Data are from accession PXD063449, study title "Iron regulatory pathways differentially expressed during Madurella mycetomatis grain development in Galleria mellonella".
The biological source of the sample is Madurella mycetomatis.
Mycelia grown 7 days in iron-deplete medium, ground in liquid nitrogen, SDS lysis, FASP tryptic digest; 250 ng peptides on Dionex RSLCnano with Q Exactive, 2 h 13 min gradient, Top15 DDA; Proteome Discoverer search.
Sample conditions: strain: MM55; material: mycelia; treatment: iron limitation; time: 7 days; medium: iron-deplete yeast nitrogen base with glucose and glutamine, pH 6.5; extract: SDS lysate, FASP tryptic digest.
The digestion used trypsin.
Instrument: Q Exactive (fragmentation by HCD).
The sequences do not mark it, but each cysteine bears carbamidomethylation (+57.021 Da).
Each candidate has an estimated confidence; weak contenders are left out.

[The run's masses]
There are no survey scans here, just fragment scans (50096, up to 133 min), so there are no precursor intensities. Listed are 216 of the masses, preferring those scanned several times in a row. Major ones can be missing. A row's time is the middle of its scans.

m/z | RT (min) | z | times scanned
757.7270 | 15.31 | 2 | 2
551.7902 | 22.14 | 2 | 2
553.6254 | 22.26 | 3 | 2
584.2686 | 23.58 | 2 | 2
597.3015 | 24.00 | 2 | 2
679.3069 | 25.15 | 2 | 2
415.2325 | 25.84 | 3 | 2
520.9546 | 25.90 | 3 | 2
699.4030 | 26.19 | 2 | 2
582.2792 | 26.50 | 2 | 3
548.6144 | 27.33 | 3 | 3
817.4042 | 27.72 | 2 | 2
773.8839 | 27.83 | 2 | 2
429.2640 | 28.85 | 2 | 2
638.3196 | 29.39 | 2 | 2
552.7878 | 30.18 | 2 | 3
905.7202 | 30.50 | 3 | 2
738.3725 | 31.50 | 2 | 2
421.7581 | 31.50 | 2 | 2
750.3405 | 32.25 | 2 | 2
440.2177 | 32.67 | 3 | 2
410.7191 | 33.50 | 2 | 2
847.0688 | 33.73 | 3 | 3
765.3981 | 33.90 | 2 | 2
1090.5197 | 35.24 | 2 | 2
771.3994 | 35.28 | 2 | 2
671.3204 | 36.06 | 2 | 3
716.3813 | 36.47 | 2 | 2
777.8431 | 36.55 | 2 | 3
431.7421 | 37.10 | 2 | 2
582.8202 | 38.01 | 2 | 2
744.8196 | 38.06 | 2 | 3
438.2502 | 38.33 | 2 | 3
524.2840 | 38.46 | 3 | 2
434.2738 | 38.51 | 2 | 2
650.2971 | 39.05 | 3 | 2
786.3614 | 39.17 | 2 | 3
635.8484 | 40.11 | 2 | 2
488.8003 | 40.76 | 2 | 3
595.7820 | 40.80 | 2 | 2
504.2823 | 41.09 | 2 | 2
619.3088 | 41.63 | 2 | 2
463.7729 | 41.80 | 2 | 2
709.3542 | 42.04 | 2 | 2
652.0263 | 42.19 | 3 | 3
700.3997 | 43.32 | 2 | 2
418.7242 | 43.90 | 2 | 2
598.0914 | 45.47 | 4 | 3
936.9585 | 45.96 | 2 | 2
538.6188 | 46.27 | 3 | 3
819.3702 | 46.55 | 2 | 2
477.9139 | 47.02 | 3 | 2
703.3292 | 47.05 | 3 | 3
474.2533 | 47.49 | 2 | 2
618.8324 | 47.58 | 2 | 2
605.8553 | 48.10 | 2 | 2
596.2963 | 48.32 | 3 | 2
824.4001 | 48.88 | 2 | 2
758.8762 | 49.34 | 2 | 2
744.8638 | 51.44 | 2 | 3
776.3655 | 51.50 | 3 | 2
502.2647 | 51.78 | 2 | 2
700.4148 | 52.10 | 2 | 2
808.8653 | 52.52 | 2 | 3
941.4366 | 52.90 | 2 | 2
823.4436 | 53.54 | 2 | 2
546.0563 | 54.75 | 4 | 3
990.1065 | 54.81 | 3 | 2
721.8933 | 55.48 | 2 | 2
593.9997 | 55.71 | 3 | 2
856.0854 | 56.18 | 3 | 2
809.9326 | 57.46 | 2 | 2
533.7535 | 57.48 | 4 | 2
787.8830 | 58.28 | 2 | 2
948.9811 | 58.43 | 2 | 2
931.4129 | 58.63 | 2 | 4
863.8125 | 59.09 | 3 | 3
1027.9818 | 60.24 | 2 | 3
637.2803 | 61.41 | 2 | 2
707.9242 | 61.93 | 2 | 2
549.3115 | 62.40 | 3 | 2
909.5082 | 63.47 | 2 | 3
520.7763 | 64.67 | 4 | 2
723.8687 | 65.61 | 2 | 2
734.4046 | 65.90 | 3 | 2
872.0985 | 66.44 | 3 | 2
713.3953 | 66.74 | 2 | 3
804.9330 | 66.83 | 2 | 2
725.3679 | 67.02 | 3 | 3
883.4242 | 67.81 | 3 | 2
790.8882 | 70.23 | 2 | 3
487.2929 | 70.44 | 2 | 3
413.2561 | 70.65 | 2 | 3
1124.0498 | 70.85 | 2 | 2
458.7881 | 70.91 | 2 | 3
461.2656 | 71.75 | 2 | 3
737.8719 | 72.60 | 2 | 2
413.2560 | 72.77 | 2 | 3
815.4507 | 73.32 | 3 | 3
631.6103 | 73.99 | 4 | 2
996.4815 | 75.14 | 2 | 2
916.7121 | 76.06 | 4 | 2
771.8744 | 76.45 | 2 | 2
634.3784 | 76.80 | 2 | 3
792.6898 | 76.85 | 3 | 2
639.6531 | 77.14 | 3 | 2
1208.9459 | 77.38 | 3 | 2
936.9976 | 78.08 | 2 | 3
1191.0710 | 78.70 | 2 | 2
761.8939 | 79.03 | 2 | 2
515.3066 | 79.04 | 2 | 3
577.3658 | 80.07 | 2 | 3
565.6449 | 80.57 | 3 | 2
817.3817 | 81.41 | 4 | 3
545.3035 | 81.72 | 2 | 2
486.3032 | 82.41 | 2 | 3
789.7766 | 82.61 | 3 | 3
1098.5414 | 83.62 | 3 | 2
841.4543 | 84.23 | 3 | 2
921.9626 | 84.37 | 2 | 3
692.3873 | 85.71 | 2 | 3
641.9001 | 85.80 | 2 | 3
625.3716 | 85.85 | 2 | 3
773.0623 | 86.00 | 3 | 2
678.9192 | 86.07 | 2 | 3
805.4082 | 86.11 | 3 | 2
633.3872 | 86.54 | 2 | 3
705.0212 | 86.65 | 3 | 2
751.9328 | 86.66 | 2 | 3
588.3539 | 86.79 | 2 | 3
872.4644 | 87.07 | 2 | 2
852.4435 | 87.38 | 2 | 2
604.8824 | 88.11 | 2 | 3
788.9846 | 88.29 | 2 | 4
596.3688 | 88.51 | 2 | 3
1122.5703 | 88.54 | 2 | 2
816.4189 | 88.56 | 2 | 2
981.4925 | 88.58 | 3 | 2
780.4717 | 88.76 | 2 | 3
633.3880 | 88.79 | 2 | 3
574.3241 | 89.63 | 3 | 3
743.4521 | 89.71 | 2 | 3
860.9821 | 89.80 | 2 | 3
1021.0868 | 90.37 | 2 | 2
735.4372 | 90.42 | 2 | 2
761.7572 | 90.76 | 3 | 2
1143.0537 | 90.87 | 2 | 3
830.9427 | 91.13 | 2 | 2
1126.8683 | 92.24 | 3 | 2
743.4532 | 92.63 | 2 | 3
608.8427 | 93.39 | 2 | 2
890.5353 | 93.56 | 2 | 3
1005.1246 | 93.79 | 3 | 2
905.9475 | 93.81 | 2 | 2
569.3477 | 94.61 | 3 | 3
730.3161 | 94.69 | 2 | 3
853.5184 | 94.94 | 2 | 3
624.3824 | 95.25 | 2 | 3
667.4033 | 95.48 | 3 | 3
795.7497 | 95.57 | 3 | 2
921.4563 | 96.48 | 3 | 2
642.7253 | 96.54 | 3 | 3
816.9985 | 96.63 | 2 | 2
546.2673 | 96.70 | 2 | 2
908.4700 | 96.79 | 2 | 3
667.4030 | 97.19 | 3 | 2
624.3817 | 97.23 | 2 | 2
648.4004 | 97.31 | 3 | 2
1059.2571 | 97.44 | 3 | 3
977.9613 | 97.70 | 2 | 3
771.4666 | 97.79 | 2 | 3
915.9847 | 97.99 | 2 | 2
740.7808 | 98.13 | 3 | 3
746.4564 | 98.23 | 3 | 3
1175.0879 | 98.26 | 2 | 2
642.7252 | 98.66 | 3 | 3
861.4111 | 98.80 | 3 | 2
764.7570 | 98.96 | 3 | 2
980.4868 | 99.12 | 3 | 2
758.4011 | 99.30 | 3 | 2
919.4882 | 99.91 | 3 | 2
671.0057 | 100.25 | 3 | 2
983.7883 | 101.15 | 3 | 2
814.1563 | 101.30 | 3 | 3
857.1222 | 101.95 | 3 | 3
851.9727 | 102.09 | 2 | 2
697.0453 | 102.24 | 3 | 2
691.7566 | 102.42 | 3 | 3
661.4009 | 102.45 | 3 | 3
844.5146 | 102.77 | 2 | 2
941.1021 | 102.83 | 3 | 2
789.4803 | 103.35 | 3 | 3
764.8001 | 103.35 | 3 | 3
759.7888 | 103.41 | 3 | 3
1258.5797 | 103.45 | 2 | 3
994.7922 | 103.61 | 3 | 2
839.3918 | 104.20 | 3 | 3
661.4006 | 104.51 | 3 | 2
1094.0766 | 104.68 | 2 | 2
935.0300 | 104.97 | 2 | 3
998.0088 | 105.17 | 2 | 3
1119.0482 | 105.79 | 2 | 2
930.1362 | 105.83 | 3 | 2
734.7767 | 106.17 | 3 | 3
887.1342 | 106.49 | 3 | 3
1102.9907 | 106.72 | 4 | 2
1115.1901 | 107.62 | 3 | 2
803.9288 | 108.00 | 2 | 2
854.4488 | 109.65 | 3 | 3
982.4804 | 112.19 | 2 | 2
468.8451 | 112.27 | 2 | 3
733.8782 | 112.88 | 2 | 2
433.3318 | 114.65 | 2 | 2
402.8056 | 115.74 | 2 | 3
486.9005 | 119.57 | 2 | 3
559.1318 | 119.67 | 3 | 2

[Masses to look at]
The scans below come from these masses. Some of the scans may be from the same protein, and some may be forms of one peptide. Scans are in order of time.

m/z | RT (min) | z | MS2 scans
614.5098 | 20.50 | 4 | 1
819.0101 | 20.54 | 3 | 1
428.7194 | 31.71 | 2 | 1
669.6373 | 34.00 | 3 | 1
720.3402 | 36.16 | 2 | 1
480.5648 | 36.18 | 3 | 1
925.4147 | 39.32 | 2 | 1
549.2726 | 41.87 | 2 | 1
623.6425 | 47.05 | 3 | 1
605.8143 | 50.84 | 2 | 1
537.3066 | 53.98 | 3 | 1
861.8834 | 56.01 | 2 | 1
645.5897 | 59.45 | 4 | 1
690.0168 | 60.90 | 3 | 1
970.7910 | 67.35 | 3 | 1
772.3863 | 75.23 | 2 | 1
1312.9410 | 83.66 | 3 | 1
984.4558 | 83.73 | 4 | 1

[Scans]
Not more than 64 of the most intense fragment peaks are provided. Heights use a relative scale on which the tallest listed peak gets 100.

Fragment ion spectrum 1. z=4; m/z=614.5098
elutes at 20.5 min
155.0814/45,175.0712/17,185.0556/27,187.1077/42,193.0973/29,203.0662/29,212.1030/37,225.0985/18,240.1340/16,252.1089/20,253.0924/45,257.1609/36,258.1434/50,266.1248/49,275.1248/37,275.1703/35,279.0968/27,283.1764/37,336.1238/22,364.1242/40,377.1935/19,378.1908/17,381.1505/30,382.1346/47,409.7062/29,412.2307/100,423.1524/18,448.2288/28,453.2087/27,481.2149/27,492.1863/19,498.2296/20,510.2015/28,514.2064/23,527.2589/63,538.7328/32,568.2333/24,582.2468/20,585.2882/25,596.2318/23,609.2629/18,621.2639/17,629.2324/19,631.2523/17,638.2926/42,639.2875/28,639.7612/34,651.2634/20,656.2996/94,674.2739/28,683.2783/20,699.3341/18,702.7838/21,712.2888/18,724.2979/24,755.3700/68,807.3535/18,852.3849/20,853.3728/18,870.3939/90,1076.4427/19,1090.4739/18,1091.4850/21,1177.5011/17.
Sequence: GPGVHHNFDDSDSGYDVEDHQK
Chance of being right: 99%
Matched peaks: y3+ at 412.2307; y5+ at 656.2996; y7+ at 870.3939; y6+ at 755.3700; y4+ at 527.2589; y2-NH3+ at 258.1434; HQ internal at 266.1248; EDH internal at 382.1346; b2+ at 155.0814; DH internal at 253.0924; y5-H2O+ at 638.2926; EDH-H2O internal at 364.1242; HH internal at 275.1248; b3+ at 212.1030; y2-H2O+ at 257.1609; y2+ at 275.1703; b12++ at 639.7612; b10++ at 538.7328; DHQ internal at 381.1505; DS internal at 203.0662; b13-H2O++ at 674.2739; b5+ at 448.2288; YD internal at 279.0968; DS-H2O internal at 185.0556; b9++ at 481.2149; b6+ at 585.2882; HNFD internal at 514.2064; b14-H2O++ at 702.7838; y9+ M+1 at 1091.4850; b11++ at 582.2468; b13++ at 683.2783; HN internal at 252.1089; y7-H2O+ at 852.3849; b10+ at 1076.4427; DSGY internal at 423.1524; DH-CO internal at 225.0985; b7+ at 699.3341; y7-NH3+ at 853.3728; y9+ at 1090.4739; y10+ at 1177.5011; DS-CO internal at 175.0712; b12-NH3++ at 631.2523; y6++ at 378.1908

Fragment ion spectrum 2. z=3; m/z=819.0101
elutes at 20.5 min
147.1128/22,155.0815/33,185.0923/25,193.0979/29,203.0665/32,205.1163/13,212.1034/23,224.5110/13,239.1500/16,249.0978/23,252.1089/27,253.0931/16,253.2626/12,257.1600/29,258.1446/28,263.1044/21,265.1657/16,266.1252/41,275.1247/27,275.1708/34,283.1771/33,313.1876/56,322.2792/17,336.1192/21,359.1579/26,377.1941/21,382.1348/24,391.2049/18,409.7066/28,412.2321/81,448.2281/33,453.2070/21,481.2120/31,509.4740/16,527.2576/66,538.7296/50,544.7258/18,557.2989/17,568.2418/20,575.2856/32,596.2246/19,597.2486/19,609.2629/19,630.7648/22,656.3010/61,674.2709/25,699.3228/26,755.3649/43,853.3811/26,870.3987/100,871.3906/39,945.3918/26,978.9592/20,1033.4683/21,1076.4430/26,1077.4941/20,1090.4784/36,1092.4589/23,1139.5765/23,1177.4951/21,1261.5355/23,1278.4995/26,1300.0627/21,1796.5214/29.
The same neutral mass as scan 1, in a different charge state and at about the same time. The peaks in common include that scan's y2+, y3+, y4+, y5+, y6+, y7+, y9+ and y10+.
Sequence: GPGVHHNFDDSDSGYDVEDHQK
Chance of being right: 99%
Matched peaks: y7+ at 870.3987; y3+ at 412.2321; y4+ at 527.2576; y5+ at 656.3010; b10++ at 538.7296; y6+ at 755.3649; HQ internal at 266.1252; y9+ at 1090.4784; y2+ at 275.1708; b2+ at 155.0815; b5+ at 448.2281; DS internal at 203.0665; b9++ at 481.2120; y2-H2O+ at 257.1600; y2-NH3+ at 258.1446; HN internal at 252.1089; HH internal at 275.1247; y7-NH3+ at 853.3811; b10+ at 1076.4430; b12+ at 1278.4995; b7+ at 699.3228; b13-H2O++ at 674.2709; EDH internal at 382.1348; b3+ at 212.1034; b12-H2O++ at 630.7648; y1+ at 147.1128; y8+ at 1033.4683; FD internal at 263.1044; y10+ at 1177.4951; GYD internal at 336.1192; PGVH internal at 391.2049; DH internal at 253.0931

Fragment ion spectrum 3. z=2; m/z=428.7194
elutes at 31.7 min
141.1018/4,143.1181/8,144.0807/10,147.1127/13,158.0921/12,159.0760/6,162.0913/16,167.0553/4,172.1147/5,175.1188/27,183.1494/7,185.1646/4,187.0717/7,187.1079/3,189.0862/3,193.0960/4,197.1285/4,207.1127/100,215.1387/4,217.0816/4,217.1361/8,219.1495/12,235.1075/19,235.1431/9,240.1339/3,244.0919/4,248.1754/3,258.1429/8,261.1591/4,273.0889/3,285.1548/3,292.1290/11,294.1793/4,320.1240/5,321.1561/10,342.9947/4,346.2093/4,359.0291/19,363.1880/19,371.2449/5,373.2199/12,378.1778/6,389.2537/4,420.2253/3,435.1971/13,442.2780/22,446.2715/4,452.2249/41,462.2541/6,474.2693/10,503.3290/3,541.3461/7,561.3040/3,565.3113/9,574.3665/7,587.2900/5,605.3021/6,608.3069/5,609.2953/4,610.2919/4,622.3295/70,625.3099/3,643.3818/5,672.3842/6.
Sequence: SFGIGGYR
Chance of being right: 99%
Matched peaks: a2+ at 207.1127; y6+ at 622.3295; y4+ at 452.2249; y1+ at 175.1188; b2+ at 235.1075; y4-NH3+ at 435.1971; y1-NH3+ at 158.0921; b3+ at 292.1290; y2-NH3+ at 321.1561; y5+ at 565.3113; y3-NH3+ at 378.1778; y6-NH3+ at 605.3021; GIGG internal at 285.1548
Probably mixed in: KFLDGVYVSEK/3 at m/z 428.90, with y1+ at 147.1127; y3+ at 363.1880; b3+ at 389.2537; y4+ at 462.2541; b5+ at 561.3040

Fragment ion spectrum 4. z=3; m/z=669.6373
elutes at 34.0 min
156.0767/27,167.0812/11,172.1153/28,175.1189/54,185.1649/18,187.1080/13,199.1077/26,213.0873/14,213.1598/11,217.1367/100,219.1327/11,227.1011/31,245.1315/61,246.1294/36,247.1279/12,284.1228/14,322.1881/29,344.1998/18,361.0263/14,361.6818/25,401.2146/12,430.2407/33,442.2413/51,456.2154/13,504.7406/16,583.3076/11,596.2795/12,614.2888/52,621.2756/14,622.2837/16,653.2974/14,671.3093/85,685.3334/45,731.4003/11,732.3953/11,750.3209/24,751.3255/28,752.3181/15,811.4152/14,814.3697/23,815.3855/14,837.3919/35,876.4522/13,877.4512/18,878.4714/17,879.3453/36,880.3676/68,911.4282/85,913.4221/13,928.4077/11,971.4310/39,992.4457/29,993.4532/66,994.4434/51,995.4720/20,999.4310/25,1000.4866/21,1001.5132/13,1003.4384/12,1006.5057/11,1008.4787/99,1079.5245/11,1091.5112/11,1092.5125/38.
Sequence: RVAN[Deamidated]GDGPCAPPEYAEFR
Chance of being right: 95%
Matched peaks: y8+ at 1008.4787; y7+ at 911.4282; b7+ at 671.3093; y1+ at 175.1189; b6+ at 614.2888; b4+ at 442.2413; y5+ at 685.3334; a10+ at 971.4310; y2+ at 322.1881; b8-NH3+ at 751.3255; b10+ at 999.4310; y6+ at 814.3697; y8++ at 504.7406; b7-H2O+ at 653.2974; y7++ at 456.2154; b6-H2O+ at 596.2795; b9+ at 928.4077; y9+ at 1079.5245

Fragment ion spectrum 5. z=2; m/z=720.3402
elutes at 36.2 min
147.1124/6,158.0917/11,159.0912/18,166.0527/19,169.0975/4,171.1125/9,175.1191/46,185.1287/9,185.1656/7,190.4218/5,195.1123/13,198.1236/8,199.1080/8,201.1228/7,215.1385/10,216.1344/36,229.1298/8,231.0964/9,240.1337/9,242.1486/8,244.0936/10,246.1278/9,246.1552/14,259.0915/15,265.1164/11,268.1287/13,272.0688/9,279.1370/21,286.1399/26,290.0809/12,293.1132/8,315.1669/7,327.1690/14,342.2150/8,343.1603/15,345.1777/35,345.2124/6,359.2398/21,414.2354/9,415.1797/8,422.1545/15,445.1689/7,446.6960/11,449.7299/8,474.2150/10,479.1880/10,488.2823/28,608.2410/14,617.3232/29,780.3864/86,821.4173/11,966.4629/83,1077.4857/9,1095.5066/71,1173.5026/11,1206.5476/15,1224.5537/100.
Sequence: SKEEWYEEIAR
Chance of being right: 99%
Matched peaks: y9+ at 1224.5537; y6+ at 780.3864; y7+ at 966.4629; y8+ at 1095.5066; y1+ at 175.1191; b2+ at 216.1344; b3+ at 345.1777; y5+ at 617.3232; y4+ at 488.2823; y3+ at 359.2398; imm W at 159.0912; EE internal at 259.0915; y9-H2O+ at 1206.5476; YEE internal at 422.1545; b3-H2O+ at 327.1690; y2+ at 246.1552; y1-NH3+ at 158.0917; YE-CO internal at 265.1164; b4+ at 474.2150; EWY internal at 479.1880; IA internal at 185.1287; y8-H2O+ at 1077.4857; EE-CO internal at 231.0964; YE internal at 293.1132; b2-H2O+ at 198.1236; b2-NH3+ at 199.1080; y2-NH3+ at 229.1298; y3-NH3+ at 342.2150; EEW internal at 445.1689

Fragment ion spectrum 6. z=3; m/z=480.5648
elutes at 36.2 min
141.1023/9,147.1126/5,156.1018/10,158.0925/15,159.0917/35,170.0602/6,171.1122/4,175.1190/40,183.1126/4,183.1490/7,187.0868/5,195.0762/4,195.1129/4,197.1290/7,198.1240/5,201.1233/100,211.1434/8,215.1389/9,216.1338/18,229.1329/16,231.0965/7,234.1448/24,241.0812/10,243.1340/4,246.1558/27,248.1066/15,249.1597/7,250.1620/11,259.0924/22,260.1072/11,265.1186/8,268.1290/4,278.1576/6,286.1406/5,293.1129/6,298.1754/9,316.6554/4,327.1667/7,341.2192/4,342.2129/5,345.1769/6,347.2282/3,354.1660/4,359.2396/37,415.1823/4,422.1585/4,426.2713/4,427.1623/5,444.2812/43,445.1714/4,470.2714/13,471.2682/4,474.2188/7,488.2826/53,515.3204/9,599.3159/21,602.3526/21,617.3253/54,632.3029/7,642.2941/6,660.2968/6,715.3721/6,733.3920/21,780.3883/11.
The same neutral mass as scan 5, in a different charge state and at about the same time. Recurring here: scan 5's b3+, b4+, y1+, y2+, y3+, y4+, y5+ and y6+.
Sequence: SKEEWYEEIAR
Chance of being right: 99%
Matched peaks: y5+ at 617.3253; y4+ at 488.2826; y1+ at 175.1190; y3+ at 359.2396; imm W at 159.0917; y2+ at 246.1558; EE internal at 259.0924; y5-H2O+ at 599.3159; b2+ at 216.1338; y1-NH3+ at 158.0925; y4-H2O+ at 470.2714; y6+ at 780.3883; EE-H2O internal at 241.0812; EI-CO internal at 215.1389; YE-CO internal at 265.1186; EE-CO internal at 231.0965; a5+ at 632.3029; b3-H2O+ at 327.1667; b4+ at 474.2188; b5-H2O+ at 642.2941; b3+ at 345.1769; b5+ at 660.2968; YE internal at 293.1129; EEW-H2O internal at 427.1623; b2-H2O+ at 198.1240; y3-NH3+ at 342.2129; EEW internal at 445.1714; EI internal at 243.1340; YEE internal at 422.1585
Probably mixed in: DIMSAPLSK/2 at m/z 481.25, with y1+ at 147.1126; y2+ at 234.1448; y3+ at 347.2282; y4+ at 444.2812; y5+ at 515.3204; y6+ at 602.3526; y7+ at 733.3920

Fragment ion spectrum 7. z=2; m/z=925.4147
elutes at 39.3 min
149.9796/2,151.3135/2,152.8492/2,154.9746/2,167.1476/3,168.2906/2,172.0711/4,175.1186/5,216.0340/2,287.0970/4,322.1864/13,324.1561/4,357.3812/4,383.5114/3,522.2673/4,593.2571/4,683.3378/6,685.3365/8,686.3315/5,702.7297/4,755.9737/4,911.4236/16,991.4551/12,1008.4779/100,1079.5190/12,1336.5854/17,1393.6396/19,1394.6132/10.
Compared with scan 4, the neutral mass is about 157.08 Da lighter. Recurring here: scan 4's y1+, y2+, y5+, y7+, y8+ and y9+.
Sequence: VANGDGPCAPPEYAEFR
Chance of being right: 99%
Matched peaks: y8+ at 1008.4779; y12+ at 1393.6396; y11+ at 1336.5854; y7+ at 911.4236; y2+ at 322.1864; y8-NH3+ at 991.4551; y9+ at 1079.5190; y5+ at 685.3365; y1+ at 175.1186; NG internal at 172.0711; y4+ at 522.2673; PPE internal at 324.1561; NGD internal at 287.0970

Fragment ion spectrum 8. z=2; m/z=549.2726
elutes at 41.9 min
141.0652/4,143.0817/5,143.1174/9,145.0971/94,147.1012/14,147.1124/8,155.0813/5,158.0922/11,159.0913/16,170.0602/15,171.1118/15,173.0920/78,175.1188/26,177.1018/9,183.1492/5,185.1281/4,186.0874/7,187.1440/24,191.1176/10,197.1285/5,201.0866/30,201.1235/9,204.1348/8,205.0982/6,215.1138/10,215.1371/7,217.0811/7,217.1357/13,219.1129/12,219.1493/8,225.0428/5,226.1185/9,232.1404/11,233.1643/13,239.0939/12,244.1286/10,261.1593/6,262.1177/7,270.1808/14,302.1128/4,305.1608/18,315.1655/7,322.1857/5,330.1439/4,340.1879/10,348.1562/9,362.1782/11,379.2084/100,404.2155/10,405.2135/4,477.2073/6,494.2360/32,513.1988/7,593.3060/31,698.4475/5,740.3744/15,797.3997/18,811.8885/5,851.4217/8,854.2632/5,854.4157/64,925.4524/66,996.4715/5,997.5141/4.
Sequence: TAAGGFVDFGR
Chance of being right: 99%
Matched peaks: y3+ at 379.2084; a2+ at 145.0971; b2+ at 173.0920; y9+ at 925.4524; y8+ at 854.4157; y4+ at 494.2360; y5+ at 593.3060; y1+ at 175.1188; y7+ at 797.3997; y6+ at 740.3744; y3-NH3+ at 362.1782; y1-NH3+ at 158.0922; y2+ at 232.1404; y2-NH3+ at 215.1138; b3+ at 244.1286; b3-H2O+ at 226.1185; GF-CO internal at 177.1018; GGF internal at 262.1177; AGG internal at 186.0874; GF internal at 205.0982; y4-NH3+ at 477.2073; b2-H2O+ at 155.0813; AA internal at 143.0817

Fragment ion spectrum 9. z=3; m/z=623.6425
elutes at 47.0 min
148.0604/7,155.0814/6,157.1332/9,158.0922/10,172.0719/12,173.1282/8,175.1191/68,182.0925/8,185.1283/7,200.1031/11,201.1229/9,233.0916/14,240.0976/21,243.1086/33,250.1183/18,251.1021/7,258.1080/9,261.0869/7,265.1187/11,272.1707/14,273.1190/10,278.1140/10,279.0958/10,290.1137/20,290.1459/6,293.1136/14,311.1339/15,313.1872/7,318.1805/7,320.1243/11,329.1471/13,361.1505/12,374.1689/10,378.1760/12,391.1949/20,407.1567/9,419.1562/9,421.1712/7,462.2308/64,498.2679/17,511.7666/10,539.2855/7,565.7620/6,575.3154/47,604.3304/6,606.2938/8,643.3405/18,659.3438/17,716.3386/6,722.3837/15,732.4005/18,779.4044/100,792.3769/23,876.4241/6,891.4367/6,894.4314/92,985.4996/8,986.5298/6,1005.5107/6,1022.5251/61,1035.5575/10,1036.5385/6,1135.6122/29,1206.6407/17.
Sequence: AGNYEQALKDGFLATDR
Chance of being right: 99%
Matched peaks: y7+ at 779.4044; y8+ at 894.4314; y1+ at 175.1191; y4+ at 462.2308; y9+ at 1022.5251; y5+ at 575.3154; b3+ at 243.1086; y10+ at 1135.6122; EQ-H2O internal at 240.0976; y3+ at 391.1949; NY-CO internal at 250.1183; y11+ at 1206.6407; y12-NH3++ at 659.3438; EQA-H2O internal at 311.1339; y6+ at 722.3837; YE internal at 293.1136; EQA internal at 329.1471; GN internal at 172.0719; DGF internal at 320.1243; QA internal at 200.1031; YE-CO internal at 265.1187; NY internal at 278.1140; y2-NH3+ at 273.1190; y9++ at 511.7666; y1-NH3+ at 158.0922; y3-NH3+ at 374.1689; NYE internal at 407.1567; AL-CO internal at 157.1332; EQ internal at 258.1080; AL internal at 185.1283; QAL internal at 313.1872; GFL internal at 318.1805; YEQ internal at 421.1712; y8-H2O+ at 876.4241; y2+ at 290.1459; b11-NH3++ at 565.7620

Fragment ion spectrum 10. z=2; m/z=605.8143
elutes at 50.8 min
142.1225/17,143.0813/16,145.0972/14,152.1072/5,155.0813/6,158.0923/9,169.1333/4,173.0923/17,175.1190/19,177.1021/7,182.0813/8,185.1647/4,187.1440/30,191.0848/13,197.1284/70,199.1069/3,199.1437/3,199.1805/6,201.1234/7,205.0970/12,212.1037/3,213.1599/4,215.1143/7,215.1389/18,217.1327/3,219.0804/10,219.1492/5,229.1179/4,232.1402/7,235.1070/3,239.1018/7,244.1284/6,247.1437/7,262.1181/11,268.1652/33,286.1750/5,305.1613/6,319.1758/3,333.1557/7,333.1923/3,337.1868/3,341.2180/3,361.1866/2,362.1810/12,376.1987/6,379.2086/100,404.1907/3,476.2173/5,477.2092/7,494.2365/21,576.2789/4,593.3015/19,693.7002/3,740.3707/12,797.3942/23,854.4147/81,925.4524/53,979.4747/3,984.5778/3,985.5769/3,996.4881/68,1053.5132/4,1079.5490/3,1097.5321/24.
Compared with scan 8, the neutral mass is about 113.08 Da heavier. The peaks in common include that scan's y2+, y3+, y4+, y5+, y6+, y7+, y8+ and y9+. Shifted by that mass: that scan's b2+ to 286.1750 (b3+ here).
Sequence: ITAAGGFVDFGR
Chance of being right: 99%
Matched peaks: y3+ at 379.2086; y8+ at 854.4147; b2-H2O+ at 197.1284; y10+ at 996.4881; y9+ at 925.4524; b3-H2O+ at 268.1652; a2+ at 187.1440; y11+ at 1097.5321; y7+ at 797.3942; y4+ at 494.2365; y5+ at 593.3015; y1+ at 175.1190; b2+ at 215.1389; TA internal at 173.0923; AA internal at 143.0813; TA-CO internal at 145.0972; GF internal at 205.0970; y6+ at 740.3707; y3-NH3+ at 362.1810; GGF internal at 262.1181; y1-NH3+ at 158.0923; y4-NH3+ at 477.2092; GF-CO internal at 177.1021; y2-NH3+ at 215.1143; AGGF internal at 333.1557; y2+ at 232.1402; FV internal at 247.1437; TA-H2O internal at 155.0813; TAA internal at 244.1284; FV-CO internal at 219.1492; b3+ at 286.1750; y5-NH3+ at 576.2789; GGFV internal at 361.1866

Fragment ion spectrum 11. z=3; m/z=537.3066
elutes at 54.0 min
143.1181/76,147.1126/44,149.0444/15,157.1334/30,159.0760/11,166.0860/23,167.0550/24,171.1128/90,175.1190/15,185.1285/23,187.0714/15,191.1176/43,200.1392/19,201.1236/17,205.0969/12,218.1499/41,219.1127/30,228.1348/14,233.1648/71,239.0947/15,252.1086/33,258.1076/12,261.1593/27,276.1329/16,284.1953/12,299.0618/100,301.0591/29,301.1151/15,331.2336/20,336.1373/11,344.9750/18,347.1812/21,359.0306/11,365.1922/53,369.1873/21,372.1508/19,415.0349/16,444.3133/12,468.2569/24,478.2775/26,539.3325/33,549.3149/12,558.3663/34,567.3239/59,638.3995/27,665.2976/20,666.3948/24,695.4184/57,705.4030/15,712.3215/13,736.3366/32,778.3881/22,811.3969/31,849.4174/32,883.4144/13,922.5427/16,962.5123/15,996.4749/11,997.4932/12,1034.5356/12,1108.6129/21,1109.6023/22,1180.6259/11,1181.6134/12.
Sequence: VALFAGENIHNILAK
Chance of being right: 99%
Matched peaks: b2+ at 171.1128; a2+ at 143.1181; y6+ at 695.4184; NIH internal at 365.1922; y1+ at 147.1126; y2+ at 218.1499; y5+ at 558.3663; IHNI internal at 478.2775; y10+ at 1108.6129; y3+ at 331.2336; y2-H2O+ at 200.1392; AGEN internal at 372.1508; y2-NH3+ at 201.1236; y8+ at 922.5427; FAG internal at 276.1329; GEN internal at 301.1151; AGE internal at 258.1076; y4+ at 444.3133; b10-H2O+ at 1034.5356; b3+ at 284.1953

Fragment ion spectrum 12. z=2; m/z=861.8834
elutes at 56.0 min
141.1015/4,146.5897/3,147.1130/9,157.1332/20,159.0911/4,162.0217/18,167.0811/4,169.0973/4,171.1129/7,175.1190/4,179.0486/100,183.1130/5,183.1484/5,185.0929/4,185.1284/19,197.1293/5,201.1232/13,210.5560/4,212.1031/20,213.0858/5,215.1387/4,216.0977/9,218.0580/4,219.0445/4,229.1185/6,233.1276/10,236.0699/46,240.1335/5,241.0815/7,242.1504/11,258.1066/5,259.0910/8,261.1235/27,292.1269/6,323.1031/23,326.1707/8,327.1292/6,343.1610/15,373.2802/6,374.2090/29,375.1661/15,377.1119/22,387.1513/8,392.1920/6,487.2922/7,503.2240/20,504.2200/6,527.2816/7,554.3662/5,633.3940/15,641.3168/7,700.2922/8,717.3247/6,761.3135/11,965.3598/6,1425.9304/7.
Sequence: AILNDPNYQEEISGC
Chance of being right: 80%
Other candidates: something unlisted, probability 20%
Matched peaks: y1+ at 179.0486; y2+ at 236.0699; y3+ at 323.1031; PNYQ internal at 503.2240; a2+ at 157.1332; b2+ at 185.1284; PNY internal at 375.1661; LND internal at 343.1610; PNYQEE internal at 761.3135; QEE internal at 387.1513; b5+ at 527.2816; NDP internal at 327.1292; y2-H2O+ at 218.0580

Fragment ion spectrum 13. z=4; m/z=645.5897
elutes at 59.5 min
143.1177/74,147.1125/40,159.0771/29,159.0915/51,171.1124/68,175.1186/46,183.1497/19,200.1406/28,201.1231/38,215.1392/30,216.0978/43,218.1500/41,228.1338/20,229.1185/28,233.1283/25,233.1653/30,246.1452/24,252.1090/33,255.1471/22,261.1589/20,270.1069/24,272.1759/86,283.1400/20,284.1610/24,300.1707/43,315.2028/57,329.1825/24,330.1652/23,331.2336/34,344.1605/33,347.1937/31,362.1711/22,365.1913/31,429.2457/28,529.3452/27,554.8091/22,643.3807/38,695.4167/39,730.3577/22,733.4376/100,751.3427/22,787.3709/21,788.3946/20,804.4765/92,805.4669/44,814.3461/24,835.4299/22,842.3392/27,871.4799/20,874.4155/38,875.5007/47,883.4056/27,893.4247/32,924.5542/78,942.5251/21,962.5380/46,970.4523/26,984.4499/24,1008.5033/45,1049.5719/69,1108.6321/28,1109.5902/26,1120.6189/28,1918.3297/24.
Against scan 11, this peptide measures about 969.43 Da heavier. Shared peaks include that scan's y1+, y2+, y3+, y6+ and y10+.
Sequence: GVFDGHGGDKVALFAGENIHNILAK
Chance of being right: 90%
Matched peaks: y15++ at 805.4669; y2+ at 218.1500; y1+ at 147.1125; y6+ at 695.4167; y2-NH3+ at 201.1231; y3+ at 331.2336; y2-H2O+ at 200.1406; y10+ at 1108.6321; b9+ at 842.3392; b10+ at 970.4523; a9+ at 814.3461; y10++ at 554.8091

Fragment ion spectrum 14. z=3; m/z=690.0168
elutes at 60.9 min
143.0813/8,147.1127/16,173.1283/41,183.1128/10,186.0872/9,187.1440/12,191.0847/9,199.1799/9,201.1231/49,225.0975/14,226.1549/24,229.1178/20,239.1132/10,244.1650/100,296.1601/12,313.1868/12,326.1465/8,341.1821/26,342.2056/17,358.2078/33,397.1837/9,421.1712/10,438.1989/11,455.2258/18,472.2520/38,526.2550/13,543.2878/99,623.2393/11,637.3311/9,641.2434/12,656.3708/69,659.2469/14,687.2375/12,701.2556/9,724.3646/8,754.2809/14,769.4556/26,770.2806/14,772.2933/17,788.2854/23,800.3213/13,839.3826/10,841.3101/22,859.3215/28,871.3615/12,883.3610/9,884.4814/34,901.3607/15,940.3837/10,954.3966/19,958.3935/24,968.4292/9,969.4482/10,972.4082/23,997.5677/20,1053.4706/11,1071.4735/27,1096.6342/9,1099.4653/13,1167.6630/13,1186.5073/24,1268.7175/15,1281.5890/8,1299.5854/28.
Sequence: ISMEDSHTAVLDLLANNPK
Chance of being right: 99%
Matched peaks: y2+ at 244.1650; y5+ at 543.2878; y6+ at 656.3708; b2+ at 201.1231; a2+ at 173.1283; y4+ at 472.2520; y8+ at 884.4814; y3+ at 358.2078; b12+ at 1299.5854; b10+ at 1071.4735; y3-NH3+ at 341.1821; y7+ at 769.4556; y2-H2O+ at 226.1549; b9+ at 972.4082; y9+ at 997.5677; LD internal at 229.1178; b9-H2O+ at 954.3966; y4-NH3+ at 455.2258; y1+ at 147.1127; y12+ at 1268.7175; SH internal at 225.0975; y11+ at 1167.6630; b7+ at 800.3213; b10-H2O+ at 1053.4706; HT internal at 239.1132; b2-H2O+ at 183.1128; y10+ at 1096.6342; AN internal at 186.0872; b8-H2O+ at 883.3610; SHTA internal at 397.1837; SHT internal at 326.1465

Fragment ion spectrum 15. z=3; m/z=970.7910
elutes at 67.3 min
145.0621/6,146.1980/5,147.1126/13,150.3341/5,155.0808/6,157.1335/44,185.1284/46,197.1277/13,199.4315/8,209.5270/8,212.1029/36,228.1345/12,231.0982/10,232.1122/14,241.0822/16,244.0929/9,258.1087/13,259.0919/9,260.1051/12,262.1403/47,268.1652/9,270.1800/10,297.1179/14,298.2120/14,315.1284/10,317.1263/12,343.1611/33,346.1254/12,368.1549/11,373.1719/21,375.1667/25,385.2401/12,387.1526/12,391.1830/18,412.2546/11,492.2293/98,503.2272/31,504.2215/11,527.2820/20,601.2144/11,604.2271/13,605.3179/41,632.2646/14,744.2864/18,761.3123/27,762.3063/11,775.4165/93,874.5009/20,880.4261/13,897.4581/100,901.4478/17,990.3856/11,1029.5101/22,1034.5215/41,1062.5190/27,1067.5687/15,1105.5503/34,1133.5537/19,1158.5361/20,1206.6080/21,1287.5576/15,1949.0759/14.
Sequence: AILNDPNYQEEISGCTACVGLITEDK
Chance of being right: 99%
Matched peaks: y4+ at 492.2293; y7+ at 775.4165; y2+ at 262.1403; b2+ at 185.1284; a2+ at 157.1335; y5+ at 605.3179; y9+ at 1034.5215; PN internal at 212.1029; y10+ at 1105.5503; LND internal at 343.1611; PNYQ internal at 503.2272; PNYQEE internal at 761.3123; PNY internal at 375.1667; b9+ at 1029.5101; y11+ at 1206.6080; y3-H2O+ at 373.1719; b5+ at 527.2820; y8+ at 874.5009; b10+ at 1158.5361; y3+ at 391.1830; b8+ at 901.4478; EE-H2O internal at 241.0822; CV-CO internal at 232.1122; b3+ at 298.2120; PNYQE internal at 632.2646; y1+ at 147.1126; QE internal at 258.1087; LN internal at 228.1345; QEE internal at 387.1526; TED internal at 346.1254; CVG internal at 317.1263; CV internal at 260.1051; b4+ at 412.2546; TE internal at 231.0982; VGL internal at 270.1800; EE internal at 259.0919; SG internal at 145.0621

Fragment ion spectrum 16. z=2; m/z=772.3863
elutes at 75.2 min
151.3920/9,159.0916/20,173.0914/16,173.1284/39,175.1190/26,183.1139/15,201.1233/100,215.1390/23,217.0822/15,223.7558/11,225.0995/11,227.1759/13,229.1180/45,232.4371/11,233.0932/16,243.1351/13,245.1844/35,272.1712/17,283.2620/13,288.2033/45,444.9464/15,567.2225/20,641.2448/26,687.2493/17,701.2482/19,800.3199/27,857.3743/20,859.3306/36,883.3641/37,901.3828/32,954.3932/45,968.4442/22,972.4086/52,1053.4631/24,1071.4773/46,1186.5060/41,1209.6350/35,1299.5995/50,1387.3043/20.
Compared with scan 14, this peptide measures about 524.27 Da lighter. Recurring here: that scan's b2+, b7+, b9+, b10+ and b12+. Moved by the same mass: scan 14's y7+ to 245.1844 (y2+ here).
Sequence: ISMEDSHTAVLDLL
Chance of being right: 90%
Matched peaks: b2+ at 201.1233; b9+ at 972.4086; b12+ at 1299.5995; b10+ at 1071.4773; b9-H2O+ at 954.3932; LD internal at 229.1180; a2+ at 173.1284; b8-H2O+ at 883.3641; y2+ at 245.1844; b8+ at 901.3828; b7+ at 800.3199; b10-H2O+ at 1053.4631; TA internal at 173.0914; b2-H2O+ at 183.1139; y2-H2O+ at 227.1759; SH internal at 225.0995

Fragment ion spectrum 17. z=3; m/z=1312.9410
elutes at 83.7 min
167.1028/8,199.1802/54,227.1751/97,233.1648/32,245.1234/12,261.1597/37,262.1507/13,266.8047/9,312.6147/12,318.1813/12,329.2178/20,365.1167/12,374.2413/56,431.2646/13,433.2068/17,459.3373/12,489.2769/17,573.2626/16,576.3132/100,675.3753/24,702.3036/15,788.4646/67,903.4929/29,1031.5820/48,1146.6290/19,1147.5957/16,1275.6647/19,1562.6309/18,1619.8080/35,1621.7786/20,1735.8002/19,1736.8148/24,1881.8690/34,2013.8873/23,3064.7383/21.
Sequence: IIFLGDGTEVLTDSDDTEMFDNTEEDKDLVSQVSR as its M+3 isotope
Chance of being right: 75%
Other candidates: IIFLGDGTEVLTDSDDTEMFDN[Deamidated]TEEDKDLVSQVSR as its M+2 isotope, probability 15%
The extra dalton could be deamidation or an isotope peak.
Matched peaks for the first candidate: y5+ at 576.3132; b2+ at 227.1751; y7+ at 788.4646; b3+ at 374.2413; a2+ at 199.1802; y9+ at 1031.5820; IF internal at 261.1597; y14+ at 1619.8080; y16+ at 1881.8690; IF-CO internal at 233.1648; y8+ at 903.4929; y6+ at 675.3753; y10+ at 1146.6290; y11+ at 1275.6647; y4+ at 489.2769; FLGD internal at 433.2068; y2+ at 262.1507; IFLG internal at 431.2646; y2-NH3+ at 245.1234; FLG internal at 318.1813

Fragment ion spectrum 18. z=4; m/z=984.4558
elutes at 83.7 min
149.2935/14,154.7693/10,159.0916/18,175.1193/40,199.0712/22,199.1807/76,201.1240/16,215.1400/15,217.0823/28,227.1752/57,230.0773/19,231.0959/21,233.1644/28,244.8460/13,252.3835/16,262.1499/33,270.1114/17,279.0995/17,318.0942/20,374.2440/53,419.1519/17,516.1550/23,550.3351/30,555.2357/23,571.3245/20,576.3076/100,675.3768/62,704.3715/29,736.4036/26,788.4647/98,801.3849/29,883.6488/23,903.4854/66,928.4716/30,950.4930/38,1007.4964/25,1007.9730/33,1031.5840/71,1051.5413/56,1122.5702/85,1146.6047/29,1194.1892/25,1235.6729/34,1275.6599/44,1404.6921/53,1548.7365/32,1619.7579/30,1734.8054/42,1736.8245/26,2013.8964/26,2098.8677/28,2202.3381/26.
Sequence: IIFLGDGTEVLTDSDDTEMFDNTEEDKDLVSQVSR as its M+1 isotope
Chance of being right: 90%
Matched peaks: y5+ at 576.3076; y7+ at 788.4647; a2+ at 199.1807; y9+ at 1031.5840; y8+ at 903.4854; y6+ at 675.3768; b2+ at 227.1752; y12+ at 1404.6921; b3+ at 374.2440; y11+ at 1275.6599; y15+ at 1734.8054; y1+ at 175.1193; y2+ at 262.1499; b9-H2O+ at 928.4716; y10+ at 1146.6047; y14-H2O++ at 801.3849; TD internal at 217.0823; TD-H2O internal at 199.0712; TE internal at 231.0959; DSD internal at 318.0942; DN internal at 230.0773; LT internal at 215.1400

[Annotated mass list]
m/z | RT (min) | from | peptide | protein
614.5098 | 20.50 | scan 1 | GPGVHHNFDDSDSGYDVEDHQK | Protein phosphatase 2C homolog 2 (A0A175VP19)
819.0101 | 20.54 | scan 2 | GPGVHHNFDDSDSGYDVEDHQK | Protein phosphatase 2C homolog 2 (A0A175VP19)
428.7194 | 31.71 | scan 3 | SFGIGGYR | Protein phosphatase 2C homolog 2 (A0A175VP19)
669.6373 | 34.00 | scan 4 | RVAN[Deamidated]GDGPCAPPEYAEFR | Protein phosphatase 2C homolog 2 (A0A175VP19)
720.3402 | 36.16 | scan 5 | SKEEWYEEIAR | Protein phosphatase 2C homolog 2 (A0A175VP19)
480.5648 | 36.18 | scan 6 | SKEEWYEEIAR | Protein phosphatase 2C homolog 2 (A0A175VP19)
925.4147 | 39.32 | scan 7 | VANGDGPCAPPEYAEFR | Protein phosphatase 2C homolog 2 (A0A175VP19)
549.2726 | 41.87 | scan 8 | TAAGGFVDFGR | Protein phosphatase 2C homolog 2 (A0A175VP19)
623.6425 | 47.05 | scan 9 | AGNYEQALKDGFLATDR | Protein phosphatase 2C homolog 2 (A0A175VP19)
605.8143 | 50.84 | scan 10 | ITAAGGFVDFGR | Protein phosphatase 2C homolog 2 (A0A175VP19)
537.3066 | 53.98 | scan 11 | VALFAGENIHNILAK | Protein phosphatase 2C homolog 2 (A0A175VP19)
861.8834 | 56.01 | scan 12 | AILNDPNYQEEISGC (uncertain) | Protein phosphatase 2C homolog 2 (A0A175VP19), if the peptide is right
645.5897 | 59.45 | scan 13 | GVFDGHGGDKVALFAGENIHNILAK | Protein phosphatase 2C homolog 2 (A0A175VP19)
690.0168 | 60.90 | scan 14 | ISMEDSHTAVLDLLANNPK | Protein phosphatase 2C homolog 2 (A0A175VP19)
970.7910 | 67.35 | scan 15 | AILNDPNYQEEISGCTACVGLITEDK | Protein phosphatase 2C homolog 2 (A0A175VP19)
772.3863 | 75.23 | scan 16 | ISMEDSHTAVLDLL | Protein phosphatase 2C homolog 2 (A0A175VP19)
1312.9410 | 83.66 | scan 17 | IIFLGDGTEVLTDSDDTEMFDNTEEDKDLVSQVSR as its M+3 isotope (uncertain) | Protein phosphatase 2C homolog 2 (A0A175VP19)
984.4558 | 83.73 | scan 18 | IIFLGDGTEVLTDSDDTEMFDNTEEDKDLVSQVSR as its M+1 isotope | Protein phosphatase 2C homolog 2 (A0A175VP19)

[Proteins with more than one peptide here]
- Scans 1, 2, 3, 4, 5, 6, 7, 8, 9, 10, 11, 13, 14, 15, 16, 17 and 18: 14 peptides of Protein phosphatase 2C homolog 2 (MMYC01_210129, A0A175VP19). These scans cover residues 34-52, 65-89, 95-137, 174-185, 300-350, 357-364 and 367-401 of its 459 residues. Scan 12 may belong here too.